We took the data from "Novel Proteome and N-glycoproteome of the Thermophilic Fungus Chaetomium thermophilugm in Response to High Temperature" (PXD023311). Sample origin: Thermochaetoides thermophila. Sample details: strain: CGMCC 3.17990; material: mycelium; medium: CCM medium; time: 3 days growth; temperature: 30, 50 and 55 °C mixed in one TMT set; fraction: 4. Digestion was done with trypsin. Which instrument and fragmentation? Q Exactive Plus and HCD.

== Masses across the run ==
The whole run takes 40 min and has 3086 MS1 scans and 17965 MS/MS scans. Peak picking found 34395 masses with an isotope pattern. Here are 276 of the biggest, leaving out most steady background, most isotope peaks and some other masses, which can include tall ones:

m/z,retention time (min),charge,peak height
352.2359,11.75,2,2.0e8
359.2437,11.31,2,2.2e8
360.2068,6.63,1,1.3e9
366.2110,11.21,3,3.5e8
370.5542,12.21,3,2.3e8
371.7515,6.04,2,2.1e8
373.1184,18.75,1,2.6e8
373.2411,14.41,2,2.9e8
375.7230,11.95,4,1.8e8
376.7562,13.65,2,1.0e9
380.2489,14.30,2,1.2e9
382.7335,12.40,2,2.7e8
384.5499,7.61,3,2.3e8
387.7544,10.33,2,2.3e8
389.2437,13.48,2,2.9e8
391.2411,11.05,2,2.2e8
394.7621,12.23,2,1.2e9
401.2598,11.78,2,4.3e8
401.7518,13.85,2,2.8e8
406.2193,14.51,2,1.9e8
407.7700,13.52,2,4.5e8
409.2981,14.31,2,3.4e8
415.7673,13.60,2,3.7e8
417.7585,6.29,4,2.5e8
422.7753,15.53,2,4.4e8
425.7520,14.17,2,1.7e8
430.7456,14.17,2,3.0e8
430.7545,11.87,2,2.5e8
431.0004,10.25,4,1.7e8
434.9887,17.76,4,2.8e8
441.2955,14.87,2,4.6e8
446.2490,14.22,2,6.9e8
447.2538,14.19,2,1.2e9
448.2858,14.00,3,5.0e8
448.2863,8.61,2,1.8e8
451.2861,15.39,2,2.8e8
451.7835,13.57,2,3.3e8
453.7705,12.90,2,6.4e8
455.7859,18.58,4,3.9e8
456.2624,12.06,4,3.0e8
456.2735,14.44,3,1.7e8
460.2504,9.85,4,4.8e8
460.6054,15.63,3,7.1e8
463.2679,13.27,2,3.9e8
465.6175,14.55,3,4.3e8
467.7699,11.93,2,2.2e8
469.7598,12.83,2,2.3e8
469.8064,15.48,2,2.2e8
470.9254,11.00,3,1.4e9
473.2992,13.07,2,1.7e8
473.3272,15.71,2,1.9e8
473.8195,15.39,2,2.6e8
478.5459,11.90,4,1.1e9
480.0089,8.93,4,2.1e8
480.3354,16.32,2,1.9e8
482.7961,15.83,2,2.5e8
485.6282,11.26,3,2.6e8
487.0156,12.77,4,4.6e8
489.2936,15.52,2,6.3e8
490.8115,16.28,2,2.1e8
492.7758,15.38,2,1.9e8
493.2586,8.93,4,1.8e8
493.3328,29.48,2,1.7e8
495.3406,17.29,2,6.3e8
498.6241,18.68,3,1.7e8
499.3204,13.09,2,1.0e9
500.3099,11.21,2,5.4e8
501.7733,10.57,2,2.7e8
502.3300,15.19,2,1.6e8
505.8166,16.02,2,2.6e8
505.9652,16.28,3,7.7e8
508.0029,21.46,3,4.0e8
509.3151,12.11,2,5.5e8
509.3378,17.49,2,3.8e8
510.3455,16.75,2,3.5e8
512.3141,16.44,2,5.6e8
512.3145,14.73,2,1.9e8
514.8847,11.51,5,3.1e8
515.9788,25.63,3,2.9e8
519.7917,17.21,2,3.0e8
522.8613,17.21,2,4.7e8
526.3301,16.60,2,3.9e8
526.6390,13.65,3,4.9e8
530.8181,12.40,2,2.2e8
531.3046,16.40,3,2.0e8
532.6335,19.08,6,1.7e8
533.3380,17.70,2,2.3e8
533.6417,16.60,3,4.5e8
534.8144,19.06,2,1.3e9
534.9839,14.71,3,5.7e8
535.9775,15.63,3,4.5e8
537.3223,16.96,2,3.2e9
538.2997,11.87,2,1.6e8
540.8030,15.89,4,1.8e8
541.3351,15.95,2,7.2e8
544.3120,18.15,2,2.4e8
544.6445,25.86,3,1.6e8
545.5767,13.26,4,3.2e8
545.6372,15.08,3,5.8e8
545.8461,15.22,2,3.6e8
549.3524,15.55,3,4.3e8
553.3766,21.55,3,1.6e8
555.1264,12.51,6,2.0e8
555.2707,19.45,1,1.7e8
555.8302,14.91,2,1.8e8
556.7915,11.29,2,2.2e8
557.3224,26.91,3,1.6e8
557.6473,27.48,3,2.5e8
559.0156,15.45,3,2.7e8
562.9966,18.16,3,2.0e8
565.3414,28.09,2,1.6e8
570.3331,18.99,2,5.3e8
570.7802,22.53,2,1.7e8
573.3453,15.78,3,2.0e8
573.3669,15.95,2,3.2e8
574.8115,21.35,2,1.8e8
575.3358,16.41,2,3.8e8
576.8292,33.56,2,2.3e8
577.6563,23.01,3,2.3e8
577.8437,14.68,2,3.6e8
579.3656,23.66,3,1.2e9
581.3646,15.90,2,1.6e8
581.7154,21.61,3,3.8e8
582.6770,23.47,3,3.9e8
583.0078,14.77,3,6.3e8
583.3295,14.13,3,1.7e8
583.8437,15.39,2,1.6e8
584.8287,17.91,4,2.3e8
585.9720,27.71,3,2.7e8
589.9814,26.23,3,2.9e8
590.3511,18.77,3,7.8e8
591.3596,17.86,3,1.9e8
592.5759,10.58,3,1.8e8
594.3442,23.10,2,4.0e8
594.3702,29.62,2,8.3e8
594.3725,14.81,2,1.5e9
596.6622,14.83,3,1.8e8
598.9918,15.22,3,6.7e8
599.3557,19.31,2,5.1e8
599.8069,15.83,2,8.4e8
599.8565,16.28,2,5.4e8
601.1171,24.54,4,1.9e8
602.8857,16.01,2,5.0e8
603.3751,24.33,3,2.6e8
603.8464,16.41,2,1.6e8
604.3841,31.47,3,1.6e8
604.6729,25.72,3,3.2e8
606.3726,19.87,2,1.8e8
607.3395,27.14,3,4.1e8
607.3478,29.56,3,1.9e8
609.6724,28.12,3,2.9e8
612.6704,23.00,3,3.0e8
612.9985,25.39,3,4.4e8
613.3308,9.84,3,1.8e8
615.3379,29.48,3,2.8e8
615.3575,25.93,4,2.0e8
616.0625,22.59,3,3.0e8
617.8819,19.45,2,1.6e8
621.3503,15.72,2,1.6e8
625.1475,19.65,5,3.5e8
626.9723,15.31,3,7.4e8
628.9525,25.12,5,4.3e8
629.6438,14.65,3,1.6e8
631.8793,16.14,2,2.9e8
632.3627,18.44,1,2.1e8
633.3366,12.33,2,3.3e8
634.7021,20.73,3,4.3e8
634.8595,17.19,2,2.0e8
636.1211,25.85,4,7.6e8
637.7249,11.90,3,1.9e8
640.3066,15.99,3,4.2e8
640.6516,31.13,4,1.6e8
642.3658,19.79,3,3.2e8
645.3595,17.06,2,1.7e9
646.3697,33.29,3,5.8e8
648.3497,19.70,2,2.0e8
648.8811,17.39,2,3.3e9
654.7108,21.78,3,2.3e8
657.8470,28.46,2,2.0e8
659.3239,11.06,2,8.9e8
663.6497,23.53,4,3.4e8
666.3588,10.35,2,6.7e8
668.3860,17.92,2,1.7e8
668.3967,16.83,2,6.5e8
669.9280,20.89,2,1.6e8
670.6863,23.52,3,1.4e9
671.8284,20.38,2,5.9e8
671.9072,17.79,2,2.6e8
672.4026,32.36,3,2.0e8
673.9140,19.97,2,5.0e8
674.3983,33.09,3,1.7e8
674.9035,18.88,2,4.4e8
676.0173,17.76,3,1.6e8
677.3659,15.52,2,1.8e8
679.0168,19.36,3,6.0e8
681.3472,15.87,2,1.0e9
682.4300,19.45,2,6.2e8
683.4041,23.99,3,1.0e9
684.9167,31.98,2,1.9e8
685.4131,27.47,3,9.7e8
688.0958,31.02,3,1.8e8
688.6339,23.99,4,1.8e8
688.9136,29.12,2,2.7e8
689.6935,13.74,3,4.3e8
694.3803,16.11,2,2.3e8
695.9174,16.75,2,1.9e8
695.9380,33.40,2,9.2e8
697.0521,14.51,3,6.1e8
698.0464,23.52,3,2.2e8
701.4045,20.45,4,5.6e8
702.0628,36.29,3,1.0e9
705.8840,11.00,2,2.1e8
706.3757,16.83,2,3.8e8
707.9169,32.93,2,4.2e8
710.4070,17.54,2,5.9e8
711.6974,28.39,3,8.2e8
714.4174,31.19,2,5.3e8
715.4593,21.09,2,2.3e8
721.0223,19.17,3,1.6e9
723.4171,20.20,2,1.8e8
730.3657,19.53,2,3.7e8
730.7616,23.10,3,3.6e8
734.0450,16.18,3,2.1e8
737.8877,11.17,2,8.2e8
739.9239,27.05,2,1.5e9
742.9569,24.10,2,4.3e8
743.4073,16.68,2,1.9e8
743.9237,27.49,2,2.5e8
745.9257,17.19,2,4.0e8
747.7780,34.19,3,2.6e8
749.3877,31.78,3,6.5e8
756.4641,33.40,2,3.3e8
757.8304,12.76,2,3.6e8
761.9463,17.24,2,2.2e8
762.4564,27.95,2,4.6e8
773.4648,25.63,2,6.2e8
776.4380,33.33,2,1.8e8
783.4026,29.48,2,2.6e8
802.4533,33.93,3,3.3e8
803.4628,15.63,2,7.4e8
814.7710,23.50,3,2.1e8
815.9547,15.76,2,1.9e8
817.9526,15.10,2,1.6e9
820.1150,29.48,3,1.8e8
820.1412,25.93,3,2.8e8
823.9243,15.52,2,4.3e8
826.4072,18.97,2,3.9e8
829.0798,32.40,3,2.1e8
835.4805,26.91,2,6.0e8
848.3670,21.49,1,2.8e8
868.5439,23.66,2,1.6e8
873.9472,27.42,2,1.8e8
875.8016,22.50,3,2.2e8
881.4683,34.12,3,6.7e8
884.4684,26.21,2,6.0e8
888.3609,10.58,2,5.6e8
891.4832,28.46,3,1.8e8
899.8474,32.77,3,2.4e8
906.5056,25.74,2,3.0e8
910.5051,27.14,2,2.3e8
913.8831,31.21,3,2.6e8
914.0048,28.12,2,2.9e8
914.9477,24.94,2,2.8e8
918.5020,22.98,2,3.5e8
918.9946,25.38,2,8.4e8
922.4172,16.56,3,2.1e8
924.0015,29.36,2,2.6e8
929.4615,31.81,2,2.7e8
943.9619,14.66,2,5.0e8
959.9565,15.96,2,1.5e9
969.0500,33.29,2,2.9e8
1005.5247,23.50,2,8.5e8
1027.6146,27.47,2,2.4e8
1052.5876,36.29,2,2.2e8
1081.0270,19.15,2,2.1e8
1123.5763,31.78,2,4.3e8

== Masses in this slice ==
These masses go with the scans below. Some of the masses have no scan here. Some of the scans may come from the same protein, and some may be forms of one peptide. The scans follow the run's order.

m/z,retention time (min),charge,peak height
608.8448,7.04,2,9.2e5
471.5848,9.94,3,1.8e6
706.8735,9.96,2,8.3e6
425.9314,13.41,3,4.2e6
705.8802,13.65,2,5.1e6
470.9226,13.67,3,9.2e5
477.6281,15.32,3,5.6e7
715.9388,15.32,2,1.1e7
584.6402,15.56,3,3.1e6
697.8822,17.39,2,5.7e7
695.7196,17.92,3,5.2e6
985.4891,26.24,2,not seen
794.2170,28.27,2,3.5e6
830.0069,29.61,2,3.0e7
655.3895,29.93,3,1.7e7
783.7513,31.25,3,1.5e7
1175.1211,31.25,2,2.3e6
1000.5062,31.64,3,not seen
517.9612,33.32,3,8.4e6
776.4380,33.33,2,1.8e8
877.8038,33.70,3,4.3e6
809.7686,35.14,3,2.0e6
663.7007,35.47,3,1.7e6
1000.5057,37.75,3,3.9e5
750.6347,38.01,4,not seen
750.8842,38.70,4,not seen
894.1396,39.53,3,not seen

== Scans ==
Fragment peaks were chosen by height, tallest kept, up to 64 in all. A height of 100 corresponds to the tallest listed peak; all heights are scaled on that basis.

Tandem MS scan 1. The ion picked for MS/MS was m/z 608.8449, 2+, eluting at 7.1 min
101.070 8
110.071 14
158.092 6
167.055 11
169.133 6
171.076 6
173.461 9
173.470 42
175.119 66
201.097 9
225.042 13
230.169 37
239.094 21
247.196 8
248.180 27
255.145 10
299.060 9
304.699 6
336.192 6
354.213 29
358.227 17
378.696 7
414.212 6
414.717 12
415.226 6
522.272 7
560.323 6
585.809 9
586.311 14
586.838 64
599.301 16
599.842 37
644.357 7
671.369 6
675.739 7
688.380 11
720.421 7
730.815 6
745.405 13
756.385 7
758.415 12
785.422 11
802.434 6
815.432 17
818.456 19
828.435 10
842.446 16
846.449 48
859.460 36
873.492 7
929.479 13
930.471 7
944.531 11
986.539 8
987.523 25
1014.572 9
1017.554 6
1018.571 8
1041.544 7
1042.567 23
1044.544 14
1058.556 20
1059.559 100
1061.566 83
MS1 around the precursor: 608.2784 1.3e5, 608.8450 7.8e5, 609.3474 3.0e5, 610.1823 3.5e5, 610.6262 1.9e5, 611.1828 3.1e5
Top hit: (tmt)-QTTQGTPVR
Confidence in the match: highly likely
Source protein: Uncharacterized protein (CTHT_0066990, G0SGN5, Chaetomium thermophilum)
Annotation: imm. Q (101.070) | y1-NH3 (158.092) | y1 (175.119) | whole tag (230.169) | y3-NH3 (354.213) | b1 (358.227) | b3 (560.323) | p-H2O++ (599.842) | b4 (688.380) | b5 (745.405) | y7 (758.415) | a6 (818.456) | b6-H2O (828.435) | b6 (846.449) | y8 (859.460) | a8 (1014.572) | b8 (1042.567)

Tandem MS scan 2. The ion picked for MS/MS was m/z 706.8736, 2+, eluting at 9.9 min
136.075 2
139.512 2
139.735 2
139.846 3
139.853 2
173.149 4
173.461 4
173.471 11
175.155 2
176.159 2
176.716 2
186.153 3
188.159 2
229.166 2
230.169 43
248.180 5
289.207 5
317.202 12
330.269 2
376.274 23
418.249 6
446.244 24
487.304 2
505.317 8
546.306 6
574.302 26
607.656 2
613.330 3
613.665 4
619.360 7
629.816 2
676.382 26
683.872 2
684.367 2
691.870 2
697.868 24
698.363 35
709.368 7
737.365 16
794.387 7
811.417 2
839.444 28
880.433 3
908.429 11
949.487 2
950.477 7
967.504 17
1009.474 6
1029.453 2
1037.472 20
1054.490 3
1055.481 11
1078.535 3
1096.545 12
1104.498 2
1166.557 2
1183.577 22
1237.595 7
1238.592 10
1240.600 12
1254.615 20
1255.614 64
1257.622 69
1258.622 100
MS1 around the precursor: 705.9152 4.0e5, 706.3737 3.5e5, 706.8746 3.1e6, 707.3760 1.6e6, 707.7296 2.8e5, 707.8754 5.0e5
Top hit: (tmt)-SEQYGNEK(tmt)
Confidence in the match: almost certain
Source protein: Putative oxysterol binding protein (CTHT_0010330, G0S0K4, Chaetomium thermophilum)
Annotation: imm. Y (136.075) | whole tag (230.169) | a1 (289.207) | b1 (317.202) | y1 (376.274) | a2 (418.249) | b2 (446.244) | y2-H2O (487.304) | y2 (505.317) | a3 (546.306) | b3 (574.302) | y3 (619.360) | y4 (676.382) | p-H2O++ (697.868) | p-NH3++ (698.363) | a4 (709.368) | b4 (737.365) | b5 (794.387) | y5 (839.444) | a6 (880.433) | b6 (908.429) | y6-H2O (949.487) | y6-NH3 (950.477) | y6 (967.504) | a7 (1009.474) | b7 (1037.472) | y7-H2O (1078.535) | y7 (1096.545)

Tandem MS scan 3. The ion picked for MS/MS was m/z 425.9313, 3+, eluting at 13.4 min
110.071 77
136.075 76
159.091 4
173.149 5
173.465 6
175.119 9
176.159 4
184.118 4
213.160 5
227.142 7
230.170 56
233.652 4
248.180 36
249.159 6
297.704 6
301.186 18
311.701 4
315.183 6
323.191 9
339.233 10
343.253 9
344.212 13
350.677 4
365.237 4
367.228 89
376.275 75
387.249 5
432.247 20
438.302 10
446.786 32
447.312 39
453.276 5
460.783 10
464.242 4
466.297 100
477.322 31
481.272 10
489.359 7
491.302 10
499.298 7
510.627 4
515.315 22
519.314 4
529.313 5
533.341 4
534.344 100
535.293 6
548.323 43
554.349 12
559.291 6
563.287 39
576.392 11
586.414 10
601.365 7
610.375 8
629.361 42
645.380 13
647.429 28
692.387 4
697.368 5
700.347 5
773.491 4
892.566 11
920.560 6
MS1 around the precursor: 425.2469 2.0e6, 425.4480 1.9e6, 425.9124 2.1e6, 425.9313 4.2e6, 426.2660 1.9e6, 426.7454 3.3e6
Top hit: (tmt)-HVYLSAK(tmt)
Confidence in the match: more likely than not
Source protein: Prephenate dehydrogenase [NADP(+)] (CTHT_0027030, G0S6V7, Chaetomium thermophilum), if the peptide is right
Annotation: imm. H (110.071) | imm. Y (136.075) | b1++ (184.118) | whole tag (230.170) | b2++ (233.652) | b3++ (315.183) | a1 (339.233) | b1 (367.228) | y1 (376.275) | a2 (438.302) | y2 (447.312) | b2 (466.297) | y3 (534.344) | a3 (601.365) | b3 (629.361) | y4 (647.429)

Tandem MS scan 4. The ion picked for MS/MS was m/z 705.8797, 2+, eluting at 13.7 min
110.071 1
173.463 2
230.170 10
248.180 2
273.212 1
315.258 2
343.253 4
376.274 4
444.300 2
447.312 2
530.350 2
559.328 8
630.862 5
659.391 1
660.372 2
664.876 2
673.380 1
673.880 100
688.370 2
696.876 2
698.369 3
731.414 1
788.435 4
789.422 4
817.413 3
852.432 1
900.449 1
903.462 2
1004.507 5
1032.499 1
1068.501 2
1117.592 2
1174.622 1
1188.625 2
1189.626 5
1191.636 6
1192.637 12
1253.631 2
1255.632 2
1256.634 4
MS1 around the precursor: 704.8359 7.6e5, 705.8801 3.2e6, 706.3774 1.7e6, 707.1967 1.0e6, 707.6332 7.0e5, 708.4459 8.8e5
Top hit: (tmt)-LTDEEM(ox)AK(tmt)
Confidence in the match: highly likely
Source protein: Reductase-like protein (CTHT_0035900, G0S725, Chaetomium thermophilum)
Annotation: whole tag (230.170) | a1 (315.258) | b1 (343.253) | y1 (376.274) | b2 (444.300) | y2 (447.312) | y3-CH4SO (530.350) | b3 (559.328) | y4-CH4SO (659.391) | a4 (660.372) | p-CH4SO++ (673.880) | b4 (688.370) | p-H2O++ (696.876) | y5-CH4SO (788.435) | a5 (789.422) | b5 (817.413) | y5 (852.432) | b6-CH4SO (900.449) | y6-CH4SO (903.462) | y7-CH4SO (1004.507) | y7 (1068.501)

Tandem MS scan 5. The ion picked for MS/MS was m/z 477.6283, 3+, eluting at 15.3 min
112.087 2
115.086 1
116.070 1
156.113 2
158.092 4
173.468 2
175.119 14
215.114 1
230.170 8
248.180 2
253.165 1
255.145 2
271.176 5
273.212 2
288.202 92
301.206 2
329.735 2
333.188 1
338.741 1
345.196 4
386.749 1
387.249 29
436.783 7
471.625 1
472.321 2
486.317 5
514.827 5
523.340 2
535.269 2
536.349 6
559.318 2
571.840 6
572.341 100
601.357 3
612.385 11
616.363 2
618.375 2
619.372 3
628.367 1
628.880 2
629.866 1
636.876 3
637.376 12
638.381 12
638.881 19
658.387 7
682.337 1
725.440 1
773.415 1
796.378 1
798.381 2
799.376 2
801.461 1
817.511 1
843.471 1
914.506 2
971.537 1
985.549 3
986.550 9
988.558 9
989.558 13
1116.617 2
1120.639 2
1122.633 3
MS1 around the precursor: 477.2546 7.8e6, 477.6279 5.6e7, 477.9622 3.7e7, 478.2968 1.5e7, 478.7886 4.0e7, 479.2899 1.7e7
Top hit: (tmt)-AK(tmt)DVVGDLR
Confidence in the match: almost certain
Source protein: F-actin-capping protein subunit beta (CTHT_0053450, G0SDY5, Chaetomium thermophilum)
Annotation: imm. R-NH3 (112.087) | y1-NH3 (158.092) | y1 (175.119) | whole tag (230.170) | y2-NH3 (271.176) | a1 (273.212) | y2 (288.202) | b1 (301.206) | b2++ (329.735) | b3++ (387.249) | b4++ (436.783) | p-H2O+++ (471.625) | b5++ (486.317) | b6++ (514.827) | y5 (559.318) | b7++ (572.341) | b8++ (628.880) | y6 (658.387) | y7 (773.415)

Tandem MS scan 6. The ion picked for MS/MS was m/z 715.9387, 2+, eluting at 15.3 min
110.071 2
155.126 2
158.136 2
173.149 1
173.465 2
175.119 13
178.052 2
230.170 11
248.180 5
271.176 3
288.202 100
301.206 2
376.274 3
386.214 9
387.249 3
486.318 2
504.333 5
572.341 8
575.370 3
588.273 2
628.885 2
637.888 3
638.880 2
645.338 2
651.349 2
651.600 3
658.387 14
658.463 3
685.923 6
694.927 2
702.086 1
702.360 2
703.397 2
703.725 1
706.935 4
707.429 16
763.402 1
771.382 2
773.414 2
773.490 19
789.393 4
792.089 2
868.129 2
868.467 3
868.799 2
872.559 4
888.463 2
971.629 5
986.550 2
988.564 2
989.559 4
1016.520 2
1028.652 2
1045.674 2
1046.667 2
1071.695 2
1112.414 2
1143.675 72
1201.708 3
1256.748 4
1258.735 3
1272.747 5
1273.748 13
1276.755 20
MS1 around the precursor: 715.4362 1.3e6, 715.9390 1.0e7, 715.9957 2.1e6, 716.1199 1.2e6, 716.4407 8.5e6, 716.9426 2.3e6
The same neutral mass as scan 5, at another charge and at about the same time. The peaks in common include scan 5's b1, b5++, b7++, b8++, y1, y2, y6 and y7.
Top hit: (tmt)-AK(tmt)DVVGDLR
Confidence in the match: almost certain
Source protein: F-actin-capping protein subunit beta (CTHT_0053450, G0SDY5, Chaetomium thermophilum)
Annotation: y1 (175.119) | whole tag (230.170) | y2-NH3 (271.176) | y2 (288.202) | b1 (301.206) | b5++ (486.318) | b7++ (572.341) | b8++ (628.885) | y6 (658.387) | b2 (658.463) | p-H2O++ (706.935) | p-NH3++ (707.429) | y7 (773.414) | b3 (773.490) | b4 (872.559) | b5 (971.629) | b6 (1028.652) | b7 (1143.675) | b8 (1256.748)

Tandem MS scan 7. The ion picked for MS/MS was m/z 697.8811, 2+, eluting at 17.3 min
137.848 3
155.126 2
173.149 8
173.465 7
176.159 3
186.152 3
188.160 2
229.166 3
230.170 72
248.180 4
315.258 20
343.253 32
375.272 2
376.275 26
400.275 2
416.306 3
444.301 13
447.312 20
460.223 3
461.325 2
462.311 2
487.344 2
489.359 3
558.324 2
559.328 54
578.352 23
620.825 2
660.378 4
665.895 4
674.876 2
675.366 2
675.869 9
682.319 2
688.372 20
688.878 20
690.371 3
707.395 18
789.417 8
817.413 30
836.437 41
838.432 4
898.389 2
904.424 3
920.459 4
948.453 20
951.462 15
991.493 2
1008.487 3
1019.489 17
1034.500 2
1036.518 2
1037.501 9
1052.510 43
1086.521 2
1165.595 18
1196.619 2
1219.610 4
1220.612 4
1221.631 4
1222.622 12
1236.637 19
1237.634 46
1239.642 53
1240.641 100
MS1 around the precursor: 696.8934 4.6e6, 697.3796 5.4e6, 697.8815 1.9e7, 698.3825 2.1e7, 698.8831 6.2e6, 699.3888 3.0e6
Relative to scan 4, the neutral mass is about 16.00 Da lighter. The peaks in common include that scan's b1, b2, b3, b4, b5, y1 and y2. Shifted by that mass: scan 4's y5 to 836.437, y7 to 1052.510.
Top hit: (tmt)-LTDEEMAK(tmt)
Confidence in the match: almost certain
Source protein: Reductase-like protein (CTHT_0035900, G0S725, Chaetomium thermophilum)
Annotation: whole tag (230.170) | a1 (315.258) | b1 (343.253) | y1 (376.275) | a2 (416.306) | b2 (444.301) | y2 (447.312) | b3 (559.328) | y3 (578.352) | a4 (660.378) | b4 (688.372) | p-H2O++ (688.878) | y4-NH3 (690.371) | y4 (707.395) | a5 (789.417) | b5 (817.413) | y5 (836.437) | a6 (920.459) | b6 (948.453) | y6 (951.462) | a7 (991.493) | b7 (1019.489) | y7-H2O (1034.500) | y7 (1052.510)

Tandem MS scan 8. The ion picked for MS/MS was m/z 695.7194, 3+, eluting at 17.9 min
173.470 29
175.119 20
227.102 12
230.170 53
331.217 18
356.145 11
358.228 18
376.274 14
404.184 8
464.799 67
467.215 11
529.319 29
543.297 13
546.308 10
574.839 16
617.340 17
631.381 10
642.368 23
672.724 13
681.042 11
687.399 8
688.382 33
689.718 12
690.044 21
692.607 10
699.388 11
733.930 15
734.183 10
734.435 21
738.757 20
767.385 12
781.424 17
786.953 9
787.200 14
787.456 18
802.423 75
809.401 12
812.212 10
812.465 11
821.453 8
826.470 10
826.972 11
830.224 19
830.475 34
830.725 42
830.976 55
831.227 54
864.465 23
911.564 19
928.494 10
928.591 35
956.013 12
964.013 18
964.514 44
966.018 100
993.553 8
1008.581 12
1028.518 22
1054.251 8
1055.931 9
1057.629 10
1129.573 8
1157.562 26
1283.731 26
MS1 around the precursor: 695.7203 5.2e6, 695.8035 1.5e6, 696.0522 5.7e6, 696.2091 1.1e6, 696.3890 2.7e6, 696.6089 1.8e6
Top hit: (tmt)-QSTAANPEEPWLK(tmt)R
Confidence in the match: almost certain
Source protein: Mitochondrial pyruvate carrier (CTHT_0014330, G0S1P4, Chaetomium thermophilum)
Annotation: y1 (175.119) | whole tag (230.170) | internal-PEE (356.145) | b1 (358.228) | y5++ (464.799) | y6++ (529.319) | b3 (546.308) | b4 (617.340) | y8++ (642.368) | b5 (688.382) | p-H2O+++ (689.718) | p-NH3+++ (690.044) | y9++ (699.388) | b6 (802.423) | y13++ (864.465) | y5-NH3 (911.564) | y5 (928.591) | b13++ (956.013) | b8 (1028.518) | y6 (1057.629) | a9 (1129.573) | b9 (1157.562) | y8 (1283.731)

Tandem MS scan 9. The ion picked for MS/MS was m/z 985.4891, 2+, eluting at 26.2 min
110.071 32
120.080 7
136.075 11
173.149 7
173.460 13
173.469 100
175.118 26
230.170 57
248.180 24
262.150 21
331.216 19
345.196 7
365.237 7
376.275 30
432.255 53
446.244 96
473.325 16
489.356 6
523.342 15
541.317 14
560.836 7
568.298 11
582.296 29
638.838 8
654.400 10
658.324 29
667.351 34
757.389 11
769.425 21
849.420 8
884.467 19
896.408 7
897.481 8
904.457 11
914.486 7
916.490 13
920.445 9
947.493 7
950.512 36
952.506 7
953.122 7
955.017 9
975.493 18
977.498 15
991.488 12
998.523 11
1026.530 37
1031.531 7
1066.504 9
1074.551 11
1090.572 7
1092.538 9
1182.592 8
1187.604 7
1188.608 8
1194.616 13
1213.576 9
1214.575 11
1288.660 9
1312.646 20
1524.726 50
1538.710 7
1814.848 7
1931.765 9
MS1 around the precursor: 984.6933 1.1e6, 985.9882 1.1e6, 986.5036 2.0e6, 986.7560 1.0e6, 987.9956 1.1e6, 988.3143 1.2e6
Top hit: (tmt)-TDPDVFAVGYEDGSIR
Confidence in the match: almost certain
Source protein: Small-subunit processome Utp12 domain-containing protein (CTHT_0003430, G0RZL9, Chaetomium thermophilum)
Annotation: imm. F (120.080) | imm. Y (136.075) | y1 (175.118) | whole tag (230.170) | b1 (331.216) | y4 (432.255) | b2 (446.244) | b4 (658.324) | b5 (757.389) | y8 (896.408) | b6 (904.457) | a7 (947.493) | b7 (975.493) | y10 (1066.504) | b8 (1074.551) | y11 (1213.576) | y11 M+1 (1214.575) | y12 (1312.646) | y14 (1524.726) | b12 (1538.710)

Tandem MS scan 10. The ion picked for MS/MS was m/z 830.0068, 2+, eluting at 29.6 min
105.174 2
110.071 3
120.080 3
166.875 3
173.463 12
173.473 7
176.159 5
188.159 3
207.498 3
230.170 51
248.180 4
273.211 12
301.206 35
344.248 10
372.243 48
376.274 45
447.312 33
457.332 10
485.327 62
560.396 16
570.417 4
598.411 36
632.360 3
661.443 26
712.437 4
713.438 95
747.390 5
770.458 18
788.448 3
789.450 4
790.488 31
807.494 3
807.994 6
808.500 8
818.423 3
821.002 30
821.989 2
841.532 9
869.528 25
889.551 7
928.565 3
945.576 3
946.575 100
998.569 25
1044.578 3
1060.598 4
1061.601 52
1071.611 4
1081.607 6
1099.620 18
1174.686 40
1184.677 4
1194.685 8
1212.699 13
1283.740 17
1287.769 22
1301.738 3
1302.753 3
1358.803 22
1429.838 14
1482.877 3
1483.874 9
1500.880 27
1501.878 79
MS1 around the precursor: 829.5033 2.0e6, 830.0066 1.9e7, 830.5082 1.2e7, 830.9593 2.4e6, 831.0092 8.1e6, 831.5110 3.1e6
Top hit: unidentified

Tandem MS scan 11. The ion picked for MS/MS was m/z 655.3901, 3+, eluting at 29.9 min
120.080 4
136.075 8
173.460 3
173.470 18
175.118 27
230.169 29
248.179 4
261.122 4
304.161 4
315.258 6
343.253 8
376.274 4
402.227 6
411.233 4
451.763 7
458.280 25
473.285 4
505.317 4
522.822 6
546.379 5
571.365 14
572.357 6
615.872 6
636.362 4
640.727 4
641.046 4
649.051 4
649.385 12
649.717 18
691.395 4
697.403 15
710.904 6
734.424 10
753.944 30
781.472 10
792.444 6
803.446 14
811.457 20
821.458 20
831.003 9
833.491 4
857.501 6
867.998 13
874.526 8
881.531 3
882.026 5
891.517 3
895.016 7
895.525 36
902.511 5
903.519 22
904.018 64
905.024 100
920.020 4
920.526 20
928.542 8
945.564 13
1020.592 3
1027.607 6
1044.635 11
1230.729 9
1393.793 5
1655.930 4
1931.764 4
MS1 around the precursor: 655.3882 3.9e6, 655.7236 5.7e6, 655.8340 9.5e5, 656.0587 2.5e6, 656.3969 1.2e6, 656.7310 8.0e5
Top hit: (tmt)-LDIYSVVANK(tmt)VER
Confidence in the match: almost certain
Source protein: Pre-mRNA-processing factor 19 (CTHT_0072540, G0SFY0, Chaetomium thermophilum)
Annotation: imm. Y (136.075) | y1 (175.118) | whole tag (230.169) | y2 (304.161) | a1 (315.258) | b1 (343.253) | b2 (458.280) | y6++ (473.285) | y7++ (522.822) | b3 (571.365) | y8++ (572.357) | y9++ (615.872) | p-H2O+++ (649.385) | p-NH3+++ (649.717) | y10++ (697.403) | b4 (734.424) | y11++ (753.944) | b10++ (781.472) | b5-H2O (803.446) | y12++ (811.457) | b5 (821.458) | b11++ (831.003) | y5-NH3 (857.501) | y5 (874.526) | b12++ (895.525) | b6-H2O (902.511) | b6 (920.526) | y6-NH3 (928.542) | y6 (945.564) | y7-NH3 (1027.607) | y7 (1044.635) | y9 (1230.729) | y10 (1393.793)

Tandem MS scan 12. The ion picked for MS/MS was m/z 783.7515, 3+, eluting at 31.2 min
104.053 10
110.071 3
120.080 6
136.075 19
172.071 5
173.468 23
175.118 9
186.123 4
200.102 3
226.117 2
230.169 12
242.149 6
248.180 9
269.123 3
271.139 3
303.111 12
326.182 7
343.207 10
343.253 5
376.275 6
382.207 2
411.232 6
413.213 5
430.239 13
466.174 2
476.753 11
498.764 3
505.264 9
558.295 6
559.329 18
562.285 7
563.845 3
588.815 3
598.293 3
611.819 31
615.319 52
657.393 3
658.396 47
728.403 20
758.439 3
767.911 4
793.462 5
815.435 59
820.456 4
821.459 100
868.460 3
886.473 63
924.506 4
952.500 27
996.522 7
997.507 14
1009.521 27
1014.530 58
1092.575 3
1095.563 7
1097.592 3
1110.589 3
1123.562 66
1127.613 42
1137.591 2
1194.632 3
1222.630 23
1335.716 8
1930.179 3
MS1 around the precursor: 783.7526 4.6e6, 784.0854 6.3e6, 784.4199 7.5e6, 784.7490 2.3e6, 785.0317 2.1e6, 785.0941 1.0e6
Top hit: (tmt)-ITDVYMGNVLQASIGQSPAR
Confidence in the match: almost certain
Source protein: acetyl-CoA C-acetyltransferase (CTHT_0034340, G0S665, Chaetomium thermophilum)
Annotation: imm. M (104.053) | imm. Y (136.075) | internal-GN (172.071) | y1 (175.118) | internal-QA (200.102) | whole tag (230.169) | internal-LQ (242.149) | y5-NH3++ (271.139) | internal-MGN (303.111) | y3-NH3 (326.182) | y3 (343.207) | b1 (343.253) | y4-NH3 (413.213) | y4 (430.239) | internal-YMGN (466.174) | y10-H2O++ (498.764) | y5 (558.295) | b3 (559.329) | y6-NH3 (598.293) | y6 (615.319) | b4 (658.396) | y7 (728.403) | a5 (793.462) | y8 (815.435) | b5 (821.459) | y9-H2O (868.460) | y9 (886.473) | a6 (924.506) | b6 (952.500) | y10-H2O (996.522) | y10-NH3 (997.507) | b7 (1009.521) | y10 (1014.530) | a8 (1095.563) | y11-NH3 (1110.589) | b8 (1123.562) | y11 (1127.613) | a9 (1194.632) | b9 (1222.630) | b10 (1335.716)

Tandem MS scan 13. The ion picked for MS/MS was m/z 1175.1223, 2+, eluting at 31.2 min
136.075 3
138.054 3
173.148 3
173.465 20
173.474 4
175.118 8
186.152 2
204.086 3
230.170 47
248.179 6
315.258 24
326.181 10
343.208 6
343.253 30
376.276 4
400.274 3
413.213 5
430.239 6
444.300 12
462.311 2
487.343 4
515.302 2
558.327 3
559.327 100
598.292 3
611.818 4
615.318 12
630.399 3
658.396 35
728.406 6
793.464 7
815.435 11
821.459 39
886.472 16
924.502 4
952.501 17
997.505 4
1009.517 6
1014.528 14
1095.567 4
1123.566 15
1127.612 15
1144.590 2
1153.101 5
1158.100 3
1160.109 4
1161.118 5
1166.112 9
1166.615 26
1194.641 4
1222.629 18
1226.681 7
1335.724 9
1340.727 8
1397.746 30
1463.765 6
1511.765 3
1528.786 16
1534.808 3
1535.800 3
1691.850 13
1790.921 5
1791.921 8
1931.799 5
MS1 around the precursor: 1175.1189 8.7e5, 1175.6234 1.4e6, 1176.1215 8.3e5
Same neutral mass as scan 12, in a different charge state and at about the same time. The peaks in common include that scan's y3, y4, y6, y7, y8, y9, y10 and y11.
Top hit: (tmt)-ITDVYMGNVLQASIGQSPAR
Confidence in the match: almost certain
Source protein: acetyl-CoA C-acetyltransferase (CTHT_0034340, G0S665, Chaetomium thermophilum)
Annotation: imm. Y (136.075) | y1 (175.118) | whole tag (230.170) | a1 (315.258) | y3-NH3 (326.181) | y3 (343.208) | b1 (343.253) | y4-NH3 (413.213) | y4 (430.239) | b2 (444.300) | b3 (559.327) | y6-NH3 (598.292) | y6 (615.318) | a4 (630.399) | b4 (658.396) | y7 (728.406) | a5 (793.464) | y8 (815.435) | b5 (821.459) | y9 (886.472) | a6 (924.502) | b6 (952.501) | y10-NH3 (997.505) | b7 (1009.517) | y10 (1014.528) | a8 (1095.567) | b8 (1123.566) | y11 (1127.612) | p-H2O++ (1166.112) | p-NH3++ (1166.615) | a9 (1194.641) | b9 (1222.629) | y12 (1226.681) | b10 (1335.724) | y13 (1340.727) | y14 (1397.746) | b11 (1463.765) | y15-NH3 (1511.765) | y15 (1528.786) | b12 (1534.808) | b12 M+1 (1535.800) | y16 (1691.850) | y17 (1790.921) | y17 M+1 (1791.921)

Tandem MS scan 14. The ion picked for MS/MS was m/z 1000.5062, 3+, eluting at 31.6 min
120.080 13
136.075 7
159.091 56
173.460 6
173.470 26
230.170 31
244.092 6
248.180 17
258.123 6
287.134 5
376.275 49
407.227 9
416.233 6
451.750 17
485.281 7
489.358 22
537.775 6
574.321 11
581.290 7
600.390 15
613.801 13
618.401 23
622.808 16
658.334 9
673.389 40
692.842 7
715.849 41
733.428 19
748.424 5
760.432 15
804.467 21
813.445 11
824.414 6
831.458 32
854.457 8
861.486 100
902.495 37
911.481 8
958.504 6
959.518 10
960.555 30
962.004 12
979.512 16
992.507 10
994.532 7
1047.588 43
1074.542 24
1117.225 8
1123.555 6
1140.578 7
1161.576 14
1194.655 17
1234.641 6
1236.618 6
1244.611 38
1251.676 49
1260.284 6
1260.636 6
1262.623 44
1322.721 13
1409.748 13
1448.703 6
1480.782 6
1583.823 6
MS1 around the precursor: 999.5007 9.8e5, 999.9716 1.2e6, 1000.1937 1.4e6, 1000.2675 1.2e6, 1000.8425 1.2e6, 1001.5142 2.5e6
Top hit: (tmt)-AC(cam)IVSAAGDSTWAASAGFSVGADELK(tmt)
Confidence in the match: almost certain
Source protein: Profilin (CTHT_0032700, G0S593, Chaetomium thermophilum)
Annotation: imm. F (120.080) | imm. W (159.091) | whole tag (230.170) | internal-AGD (244.092) | internal-WA (258.123) | internal-SAAG (287.134) | y1 (376.275) | y2 (489.358) | b3 (574.321) | y3-H2O (600.390) | y3 (618.401) | b4 (673.389) | y4 (733.428) | y5 (804.467) | b6-H2O (813.445) | b6 (831.458) | y6 (861.486) | b7 (902.495) | b8 (959.518) | y7 (960.555) | y8 (1047.588) | b9 (1074.542) | b10 (1161.576) | y9 (1194.655) | y10-NH3 (1234.641) | b11-H2O (1244.611) | y10 (1251.676) | b11 (1262.623) | y11 (1322.721) | y12 (1409.748) | b12 (1448.703) | y13 (1480.782)

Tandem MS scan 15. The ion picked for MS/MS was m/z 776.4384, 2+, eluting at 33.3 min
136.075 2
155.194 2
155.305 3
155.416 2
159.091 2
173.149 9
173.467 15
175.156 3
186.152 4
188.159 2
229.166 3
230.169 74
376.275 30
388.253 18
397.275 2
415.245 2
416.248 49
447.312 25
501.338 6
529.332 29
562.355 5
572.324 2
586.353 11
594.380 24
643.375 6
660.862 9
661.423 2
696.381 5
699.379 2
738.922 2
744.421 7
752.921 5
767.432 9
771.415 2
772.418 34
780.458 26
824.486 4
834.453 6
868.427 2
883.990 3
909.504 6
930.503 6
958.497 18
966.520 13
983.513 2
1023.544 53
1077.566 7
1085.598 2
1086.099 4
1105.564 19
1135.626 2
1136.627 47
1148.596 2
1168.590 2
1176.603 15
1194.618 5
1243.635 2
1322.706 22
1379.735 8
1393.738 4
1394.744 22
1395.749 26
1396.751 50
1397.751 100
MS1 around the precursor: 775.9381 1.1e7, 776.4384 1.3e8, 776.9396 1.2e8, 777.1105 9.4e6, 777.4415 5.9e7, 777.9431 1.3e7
Top hit: (tmt)-WLGGEWFAK(tmt)
Confidence in the match: almost certain
Source protein: Carboxypeptidase (CTHT_0026440, G0S6J5, Chaetomium thermophilum)
Annotation: imm. W (159.091) | whole tag (230.169) | y1 (376.275) | a1 (388.253) | b1 (416.248) | y2 (447.312) | a2 (501.338) | b2 (529.332) | b3 (586.353) | y3 (594.380) | b4 (643.375) | a5 (744.421) | p-H2O++ (767.432) | b5 (772.418) | y4 (780.458) | y5 (909.504) | a6 (930.503) | b6 (958.497) | y6 (966.520) | y7 (1023.544) | a7 (1077.566) | b7 (1105.564) | y8 (1136.627) | b8 (1176.603)

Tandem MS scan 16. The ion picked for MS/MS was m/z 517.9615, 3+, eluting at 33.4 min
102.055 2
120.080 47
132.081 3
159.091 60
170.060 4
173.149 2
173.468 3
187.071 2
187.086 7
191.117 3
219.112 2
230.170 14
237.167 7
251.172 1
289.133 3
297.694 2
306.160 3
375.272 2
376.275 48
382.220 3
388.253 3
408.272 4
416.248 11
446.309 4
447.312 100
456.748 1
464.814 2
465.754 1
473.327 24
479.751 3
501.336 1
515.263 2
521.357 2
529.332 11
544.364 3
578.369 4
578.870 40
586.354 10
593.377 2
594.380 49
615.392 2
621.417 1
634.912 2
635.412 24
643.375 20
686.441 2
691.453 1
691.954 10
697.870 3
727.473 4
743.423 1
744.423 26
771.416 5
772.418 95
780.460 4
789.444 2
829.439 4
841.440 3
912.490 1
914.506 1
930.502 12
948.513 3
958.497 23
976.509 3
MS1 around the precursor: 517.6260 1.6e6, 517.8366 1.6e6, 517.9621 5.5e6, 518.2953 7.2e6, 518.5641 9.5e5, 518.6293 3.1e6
The same neutral mass as scan 15, at another charge and at about the same time. The peaks in common include scan 15's b3, b4, b5, b6, y1, y2, y3 and y4.
Top hit: (tmt)-WLGGEWFAK(tmt)
Confidence in the match: almost certain
Source protein: Carboxypeptidase (CTHT_0026440, G0S6J5, Chaetomium thermophilum)
Annotation: imm. E (102.055) | imm. F (120.080) | imm. W (159.091) | internal-GE (187.071) | internal-FA-CO (191.117) | internal-FA (219.112) | whole tag (230.170) | y3++ (297.694) | y1 (376.275) | y4-NH3++ (382.220) | a1 (388.253) | b1 (416.248) | y2 (447.312) | a2 (501.336) | b2 (529.332) | b3 (586.354) | y3 (594.380) | b4 (643.375) | a5 (744.423) | b5 (772.418) | y4 (780.460) | a6 (930.502) | y6-H2O (948.513) | b6 (958.497)

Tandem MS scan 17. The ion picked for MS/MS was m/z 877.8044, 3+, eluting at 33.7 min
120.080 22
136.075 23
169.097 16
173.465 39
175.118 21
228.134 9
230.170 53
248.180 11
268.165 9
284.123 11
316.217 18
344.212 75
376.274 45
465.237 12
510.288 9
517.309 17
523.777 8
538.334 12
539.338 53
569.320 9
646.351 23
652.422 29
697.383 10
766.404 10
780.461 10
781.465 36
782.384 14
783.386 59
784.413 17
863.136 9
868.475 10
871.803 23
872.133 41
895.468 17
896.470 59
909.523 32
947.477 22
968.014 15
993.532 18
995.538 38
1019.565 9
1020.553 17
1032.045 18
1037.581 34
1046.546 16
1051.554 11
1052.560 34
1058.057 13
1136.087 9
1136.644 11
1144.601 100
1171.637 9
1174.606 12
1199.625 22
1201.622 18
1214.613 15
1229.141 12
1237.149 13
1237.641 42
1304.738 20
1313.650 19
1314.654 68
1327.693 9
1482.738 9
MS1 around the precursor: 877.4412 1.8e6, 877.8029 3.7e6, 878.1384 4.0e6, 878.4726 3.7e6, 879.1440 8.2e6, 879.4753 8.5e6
Top hit: (tmt)-NPQQSYVQLLNSIRDELQTR
Confidence in the match: almost certain
Source protein: Peptidase C14 caspase domain-containing protein (CTHT_0048660, G0SB27, Chaetomium thermophilum)
Annotation: imm. Y (136.075) | y1 (175.118) | whole tag (230.170) | a1 (316.217) | b1 (344.212) | y4 (517.309) | b3 (569.320) | y5 (646.351) | b4 (697.383) | b5-H2O (766.404) | b5 (784.413) | p-H2O+++ (871.803) | p-NH3+++ (872.133) | b6 (947.477) | y16++ (968.014) | b15++ (993.532) | y17++ (1032.045) | b7 (1046.546) | b16++ (1058.057) | y19-NH3++ (1136.087) | y19++ (1144.601) | b8 (1174.606) | y10-NH3 (1214.613) | b19++ (1229.141) | y11-NH3 (1327.693)

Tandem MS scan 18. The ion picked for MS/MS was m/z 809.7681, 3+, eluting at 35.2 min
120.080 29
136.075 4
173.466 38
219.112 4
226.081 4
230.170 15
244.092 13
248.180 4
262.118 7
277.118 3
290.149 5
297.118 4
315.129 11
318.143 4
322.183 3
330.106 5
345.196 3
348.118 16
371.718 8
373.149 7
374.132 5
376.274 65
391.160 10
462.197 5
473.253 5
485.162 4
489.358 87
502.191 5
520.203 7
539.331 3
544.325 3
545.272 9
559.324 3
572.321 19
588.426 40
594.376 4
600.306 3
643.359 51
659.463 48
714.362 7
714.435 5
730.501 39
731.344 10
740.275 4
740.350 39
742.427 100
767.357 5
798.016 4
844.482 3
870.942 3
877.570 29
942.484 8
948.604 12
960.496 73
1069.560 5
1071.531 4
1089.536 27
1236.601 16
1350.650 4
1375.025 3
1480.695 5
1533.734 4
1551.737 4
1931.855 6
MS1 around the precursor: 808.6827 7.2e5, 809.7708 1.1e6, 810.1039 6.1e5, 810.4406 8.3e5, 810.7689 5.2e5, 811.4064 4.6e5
Top hit: (tmt)-DQVAVW(diox)EFNEAFAAVIK(tmt)
Confidence in the match: highly likely
Source protein: acetyl-CoA C-acetyltransferase (CTHT_0034340, G0S665, Chaetomium thermophilum)
Annotation: imm. F (120.080) | internal-AF (219.112) | internal-NE-H2O (226.081) | whole tag (230.170) | internal-NE (244.092) | internal-FN (262.118) | internal-EF (277.118) | internal-AFA (290.149) | internal-NEA-H2O (297.118) | internal-NEA (315.129) | internal-VW(diox) (318.143) | internal-W(diox)E-H2O (330.106) | b1 (345.196) | internal-W(diox)E (348.118) | internal-EFN-H2O (373.149) | y1 (376.274) | internal-EFN (391.160) | internal-FNEA (462.197) | b2 (473.253) | y2 (489.358) | internal-EFNE (520.203) | y8++ (539.331) | a3 (544.325) | b3 (572.321) | y3 (588.426) | b4 (643.359) | y4 (659.463) | a5 (714.435) | y5 (730.501) | b5 (742.427) | y6 (877.570) | b6-H2O (942.484) | y7 (948.604) | b6 (960.496) | b7-H2O (1071.531) | b7 (1089.536) | b8 (1236.601) | b9 (1350.650)

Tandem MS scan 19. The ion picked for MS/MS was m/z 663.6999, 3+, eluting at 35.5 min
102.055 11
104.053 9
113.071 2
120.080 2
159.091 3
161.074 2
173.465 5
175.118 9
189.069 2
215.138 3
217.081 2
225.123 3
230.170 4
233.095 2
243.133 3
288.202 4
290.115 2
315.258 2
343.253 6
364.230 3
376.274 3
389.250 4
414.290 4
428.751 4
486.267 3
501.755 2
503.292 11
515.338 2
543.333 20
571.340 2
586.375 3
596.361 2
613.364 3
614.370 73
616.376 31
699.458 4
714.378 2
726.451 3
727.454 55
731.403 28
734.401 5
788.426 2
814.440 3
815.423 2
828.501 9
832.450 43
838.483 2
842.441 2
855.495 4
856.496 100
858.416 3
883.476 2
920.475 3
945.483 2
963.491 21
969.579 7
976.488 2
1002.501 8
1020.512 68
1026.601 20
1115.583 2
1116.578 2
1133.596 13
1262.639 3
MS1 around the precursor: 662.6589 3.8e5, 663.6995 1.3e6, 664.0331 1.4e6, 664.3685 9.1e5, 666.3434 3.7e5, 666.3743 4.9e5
Top hit: (tmt)-IAEALELGMTDLNTIR
Confidence in the match: almost certain
Source protein: Small-subunit processome Utp12 domain-containing protein (CTHT_0003430, G0RZL9, Chaetomium thermophilum)
Annotation: imm. E (102.055) | imm. M (104.053) | internal-GM-CO (161.074) | y1 (175.118) | internal-GM (189.069) | internal-TI (215.138) | internal-TD (217.081) | internal-LE-H2O (225.123) | whole tag (230.170) | internal-MT (233.095) | internal-LE (243.133) | y2 (288.202) | internal-GMT (290.115) | a1 (315.258) | b1 (343.253) | y3 (389.250) | b2 (414.290) | y4-NH3 (486.267) | y9-H2O++ (501.755) | y4 (503.292) | a3 (515.338) | b3 (543.333) | a4 (586.375) | b4-H2O (596.361) | b4 (614.370) | y5 (616.376) | a5 (699.458) | y6-NH3 (714.378) | b5 (727.454) | y6 (731.403) | y7-H2O (814.440) | y7-NH3 (815.423) | a6 (828.501) | y7 (832.450) | b6-H2O (838.483) | b6 (856.496) | y8-H2O (945.483) | y8 (963.491) | b7 (969.579) | y9-H2O (1002.501) | y9 (1020.512) | b8 (1026.601) | y10-H2O (1115.583) | y10-NH3 (1116.578) | y10 (1133.596) | y11 (1262.639)

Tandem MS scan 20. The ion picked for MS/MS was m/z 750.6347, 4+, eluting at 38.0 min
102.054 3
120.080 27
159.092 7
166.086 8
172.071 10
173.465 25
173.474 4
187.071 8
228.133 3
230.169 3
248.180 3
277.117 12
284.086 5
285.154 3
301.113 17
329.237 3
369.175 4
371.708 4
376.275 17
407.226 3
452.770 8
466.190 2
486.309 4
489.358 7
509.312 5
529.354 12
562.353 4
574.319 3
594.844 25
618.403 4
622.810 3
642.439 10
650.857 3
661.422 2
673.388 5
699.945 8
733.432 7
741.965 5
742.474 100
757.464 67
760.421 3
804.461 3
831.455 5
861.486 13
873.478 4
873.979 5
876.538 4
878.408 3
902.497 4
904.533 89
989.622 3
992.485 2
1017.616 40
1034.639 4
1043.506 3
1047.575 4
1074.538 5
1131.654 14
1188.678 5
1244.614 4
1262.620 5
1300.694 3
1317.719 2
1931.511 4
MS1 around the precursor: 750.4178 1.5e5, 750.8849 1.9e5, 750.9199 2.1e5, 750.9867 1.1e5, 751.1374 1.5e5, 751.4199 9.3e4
The same neutral mass as scan 14, at another charge, but 6 min later. Recurring here: that scan's b11, y1, y2, y3, y4, y5, y6 and y8.
Top hit: (tmt)-AC(cam)IVSAAGDSTWAASAGFSVGADELK(tmt)
Confidence in the match: almost certain
Source protein: Profilin (CTHT_0032700, G0S593, Chaetomium thermophilum)
Annotation: imm. E (102.054) | imm. F (120.080) | imm. W (159.092) | whole tag (230.169) | y1 (376.275) | y2 (489.358) | b3 (574.319) | y3 (618.403) | b4 (673.388) | y4 (733.432) | b5 (760.421) | y5 (804.461) | b6 (831.455) | y6 (861.486) | b7 (902.497) | y8 (1047.575) | b9 (1074.538) | b11-H2O (1244.614) | b11 (1262.620)

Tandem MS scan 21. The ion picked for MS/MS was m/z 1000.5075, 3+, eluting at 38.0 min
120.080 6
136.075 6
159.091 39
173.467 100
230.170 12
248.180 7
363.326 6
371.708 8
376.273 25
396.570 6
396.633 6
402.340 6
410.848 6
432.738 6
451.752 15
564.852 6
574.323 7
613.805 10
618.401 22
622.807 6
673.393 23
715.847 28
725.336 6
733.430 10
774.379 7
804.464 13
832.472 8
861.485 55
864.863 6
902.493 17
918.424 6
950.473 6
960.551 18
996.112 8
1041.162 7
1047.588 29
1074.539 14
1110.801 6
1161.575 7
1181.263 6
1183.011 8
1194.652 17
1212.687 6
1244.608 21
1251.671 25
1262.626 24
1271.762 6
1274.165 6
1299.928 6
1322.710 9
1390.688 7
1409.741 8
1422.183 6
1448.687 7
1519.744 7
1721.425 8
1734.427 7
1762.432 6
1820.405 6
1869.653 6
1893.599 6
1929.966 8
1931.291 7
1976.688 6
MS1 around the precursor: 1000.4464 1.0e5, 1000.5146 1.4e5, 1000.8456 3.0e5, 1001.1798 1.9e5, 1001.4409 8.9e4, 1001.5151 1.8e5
Same precursor as scan 14, but 6 min later. Recurring here: that scan's y5, y6, y7, y8, y9, y10, y11 and y12.
Top hit: (tmt)-AC(cam)IVSAAGDSTWAASAGFSVGADELK(tmt)
Confidence in the match: almost certain
Source protein: Profilin (CTHT_0032700, G0S593, Chaetomium thermophilum)
Annotation: imm. F (120.080) | imm. W (159.091) | whole tag (230.170) | y1 (376.273) | b3 (574.323) | y3 (618.401) | b4 (673.393) | y4 (733.430) | y5 (804.464) | y6 (861.485) | b7 (902.493) | y7 (960.551) | y8 (1047.588) | b9 (1074.539) | b10 (1161.575) | y9 (1194.652) | b11-H2O (1244.608) | y10 (1251.671) | b11 (1262.626) | y11 (1322.710) | y12 (1409.741) | b12 (1448.687) | b13 (1519.744)

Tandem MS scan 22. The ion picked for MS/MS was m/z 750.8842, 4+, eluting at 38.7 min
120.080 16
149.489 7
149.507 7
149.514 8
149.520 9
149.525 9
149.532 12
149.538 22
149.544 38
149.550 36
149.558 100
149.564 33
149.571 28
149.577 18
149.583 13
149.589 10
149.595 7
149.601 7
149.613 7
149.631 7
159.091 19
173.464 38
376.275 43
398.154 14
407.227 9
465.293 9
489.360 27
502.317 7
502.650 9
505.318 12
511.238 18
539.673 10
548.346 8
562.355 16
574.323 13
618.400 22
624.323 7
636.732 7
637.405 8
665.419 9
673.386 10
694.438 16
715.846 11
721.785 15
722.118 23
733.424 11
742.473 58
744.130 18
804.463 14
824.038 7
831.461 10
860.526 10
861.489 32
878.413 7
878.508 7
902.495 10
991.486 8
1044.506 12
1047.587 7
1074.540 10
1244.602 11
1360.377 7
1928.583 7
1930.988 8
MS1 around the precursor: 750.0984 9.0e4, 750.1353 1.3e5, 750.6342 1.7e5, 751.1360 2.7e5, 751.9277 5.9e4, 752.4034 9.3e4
Top hit: (tmt)-AC(cam)IVSAAGDSTWAASAGFSVGADELK(tmt) selected as M+1
Confidence in the match: highly likely
Source protein: Profilin (CTHT_0032700, G0S593, Chaetomium thermophilum)
Annotation: imm. F (120.080) | imm. W (159.091) | y1 (376.275) | y2 (489.360) | b3 (574.323) | y3 (618.400) | b4 (673.386) | y4 (733.424) | y5 (804.463) | b6 (831.461) | y6 (861.489) | b7 (902.495) | y8 (1047.587) | b9 (1074.540) | b11-H2O (1244.602)

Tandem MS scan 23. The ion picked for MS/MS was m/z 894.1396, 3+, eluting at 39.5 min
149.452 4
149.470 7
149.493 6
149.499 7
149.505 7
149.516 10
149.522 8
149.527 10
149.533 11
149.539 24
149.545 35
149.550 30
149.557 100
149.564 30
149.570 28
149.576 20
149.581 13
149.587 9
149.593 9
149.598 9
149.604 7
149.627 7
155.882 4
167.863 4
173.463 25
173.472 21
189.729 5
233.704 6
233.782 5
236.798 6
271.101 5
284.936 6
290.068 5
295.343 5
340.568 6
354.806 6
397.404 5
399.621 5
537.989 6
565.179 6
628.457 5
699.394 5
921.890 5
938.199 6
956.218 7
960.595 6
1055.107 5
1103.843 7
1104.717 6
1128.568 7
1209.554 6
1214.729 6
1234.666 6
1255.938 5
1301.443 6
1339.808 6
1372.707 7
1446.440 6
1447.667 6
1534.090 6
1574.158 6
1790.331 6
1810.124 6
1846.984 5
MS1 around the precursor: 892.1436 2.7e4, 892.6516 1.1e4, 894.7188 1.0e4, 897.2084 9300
Top hit: unidentified

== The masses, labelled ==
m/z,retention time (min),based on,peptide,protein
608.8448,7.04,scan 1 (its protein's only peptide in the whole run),(tmt)-QTTQGTPVR,Uncharacterized protein (G0SGN5) (rests on one peptide)
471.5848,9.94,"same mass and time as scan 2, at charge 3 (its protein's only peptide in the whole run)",(tmt)-SEQYGNEK(tmt),Putative oxysterol binding protein (G0S0K4) (rests on one peptide)
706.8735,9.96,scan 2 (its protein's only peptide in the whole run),(tmt)-SEQYGNEK(tmt),Putative oxysterol binding protein (G0S0K4) (rests on one peptide)
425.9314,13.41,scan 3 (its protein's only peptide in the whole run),(tmt)-HVYLSAK(tmt) (uncertain),"Prephenate dehydrogenase [NADP(+)] (G0S6V7), if the peptide is right (rests on one peptide)"
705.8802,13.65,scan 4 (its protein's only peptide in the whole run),(tmt)-LTDEEM(ox)AK(tmt),Reductase-like protein (G0S725) (rests on one peptide)
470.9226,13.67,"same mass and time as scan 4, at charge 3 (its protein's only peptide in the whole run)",(tmt)-LTDEEM(ox)AK(tmt),Reductase-like protein (G0S725) (rests on one peptide)
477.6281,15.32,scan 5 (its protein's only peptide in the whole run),(tmt)-AK(tmt)DVVGDLR,F-actin-capping protein subunit beta (G0SDY5) (rests on one peptide)
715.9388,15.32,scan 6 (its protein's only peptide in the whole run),(tmt)-AK(tmt)DVVGDLR,F-actin-capping protein subunit beta (G0SDY5) (rests on one peptide)
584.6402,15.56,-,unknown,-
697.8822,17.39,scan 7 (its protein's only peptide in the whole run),(tmt)-LTDEEMAK(tmt),Reductase-like protein (G0S725) (rests on one peptide)
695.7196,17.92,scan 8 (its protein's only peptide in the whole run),(tmt)-QSTAANPEEPWLK(tmt)R,Mitochondrial pyruvate carrier (G0S1P4) (rests on one peptide)
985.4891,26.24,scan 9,(tmt)-TDPDVFAVGYEDGSIR,Small-subunit processome Utp12 domain-containing protein (G0RZL9)
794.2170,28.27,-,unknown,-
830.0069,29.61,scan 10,unknown,-
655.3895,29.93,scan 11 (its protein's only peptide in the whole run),(tmt)-LDIYSVVANK(tmt)VER,Pre-mRNA-processing factor 19 (G0SFY0) (rests on one peptide)
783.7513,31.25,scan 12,(tmt)-ITDVYMGNVLQASIGQSPAR,acetyl-CoA C-acetyltransferase (G0S665)
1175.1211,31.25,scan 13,(tmt)-ITDVYMGNVLQASIGQSPAR,acetyl-CoA C-acetyltransferase (G0S665)
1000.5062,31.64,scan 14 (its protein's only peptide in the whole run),(tmt)-AC(cam)IVSAAGDSTWAASAGFSVGADELK(tmt),Profilin (G0S593) (rests on one peptide)
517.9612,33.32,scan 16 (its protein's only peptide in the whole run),(tmt)-WLGGEWFAK(tmt),Carboxypeptidase (G0S6J5) (rests on one peptide)
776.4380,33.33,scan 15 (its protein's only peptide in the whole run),(tmt)-WLGGEWFAK(tmt),Carboxypeptidase (G0S6J5) (rests on one peptide)
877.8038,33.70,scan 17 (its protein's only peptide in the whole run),(tmt)-NPQQSYVQLLNSIRDELQTR,Peptidase C14 caspase domain-containing protein (G0SB27) (rests on one peptide)
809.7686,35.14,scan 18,(tmt)-DQVAVW(diox)EFNEAFAAVIK(tmt),acetyl-CoA C-acetyltransferase (G0S665)
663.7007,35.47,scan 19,(tmt)-IAEALELGMTDLNTIR,Small-subunit processome Utp12 domain-containing protein (G0RZL9)
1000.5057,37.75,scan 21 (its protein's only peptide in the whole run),(tmt)-AC(cam)IVSAAGDSTWAASAGFSVGADELK(tmt),Profilin (G0S593) (rests on one peptide)
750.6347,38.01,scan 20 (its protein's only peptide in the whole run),(tmt)-AC(cam)IVSAAGDSTWAASAGFSVGADELK(tmt),Profilin (G0S593) (rests on one peptide)
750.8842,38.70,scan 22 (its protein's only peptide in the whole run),(tmt)-AC(cam)IVSAAGDSTWAASAGFSVGADELK(tmt) selected as M+1,Profilin (G0S593) (rests on one peptide)
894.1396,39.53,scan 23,unknown,-

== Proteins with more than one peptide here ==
- Scans 9 and 19: 2 peptides of Small-subunit processome Utp12 domain-containing protein (CTHT_0003430, G0RZL9, Chaetomium thermophilum). These scans cover residues 78-93 and 782-797 of its 962 residues.
- Scans 12, 13 and 18: 2 peptides of acetyl-CoA C-acetyltransferase (CTHT_0034340, G0S665, Chaetomium thermophilum). These scans cover residues 80-99 and 343-359 of its 428 residues.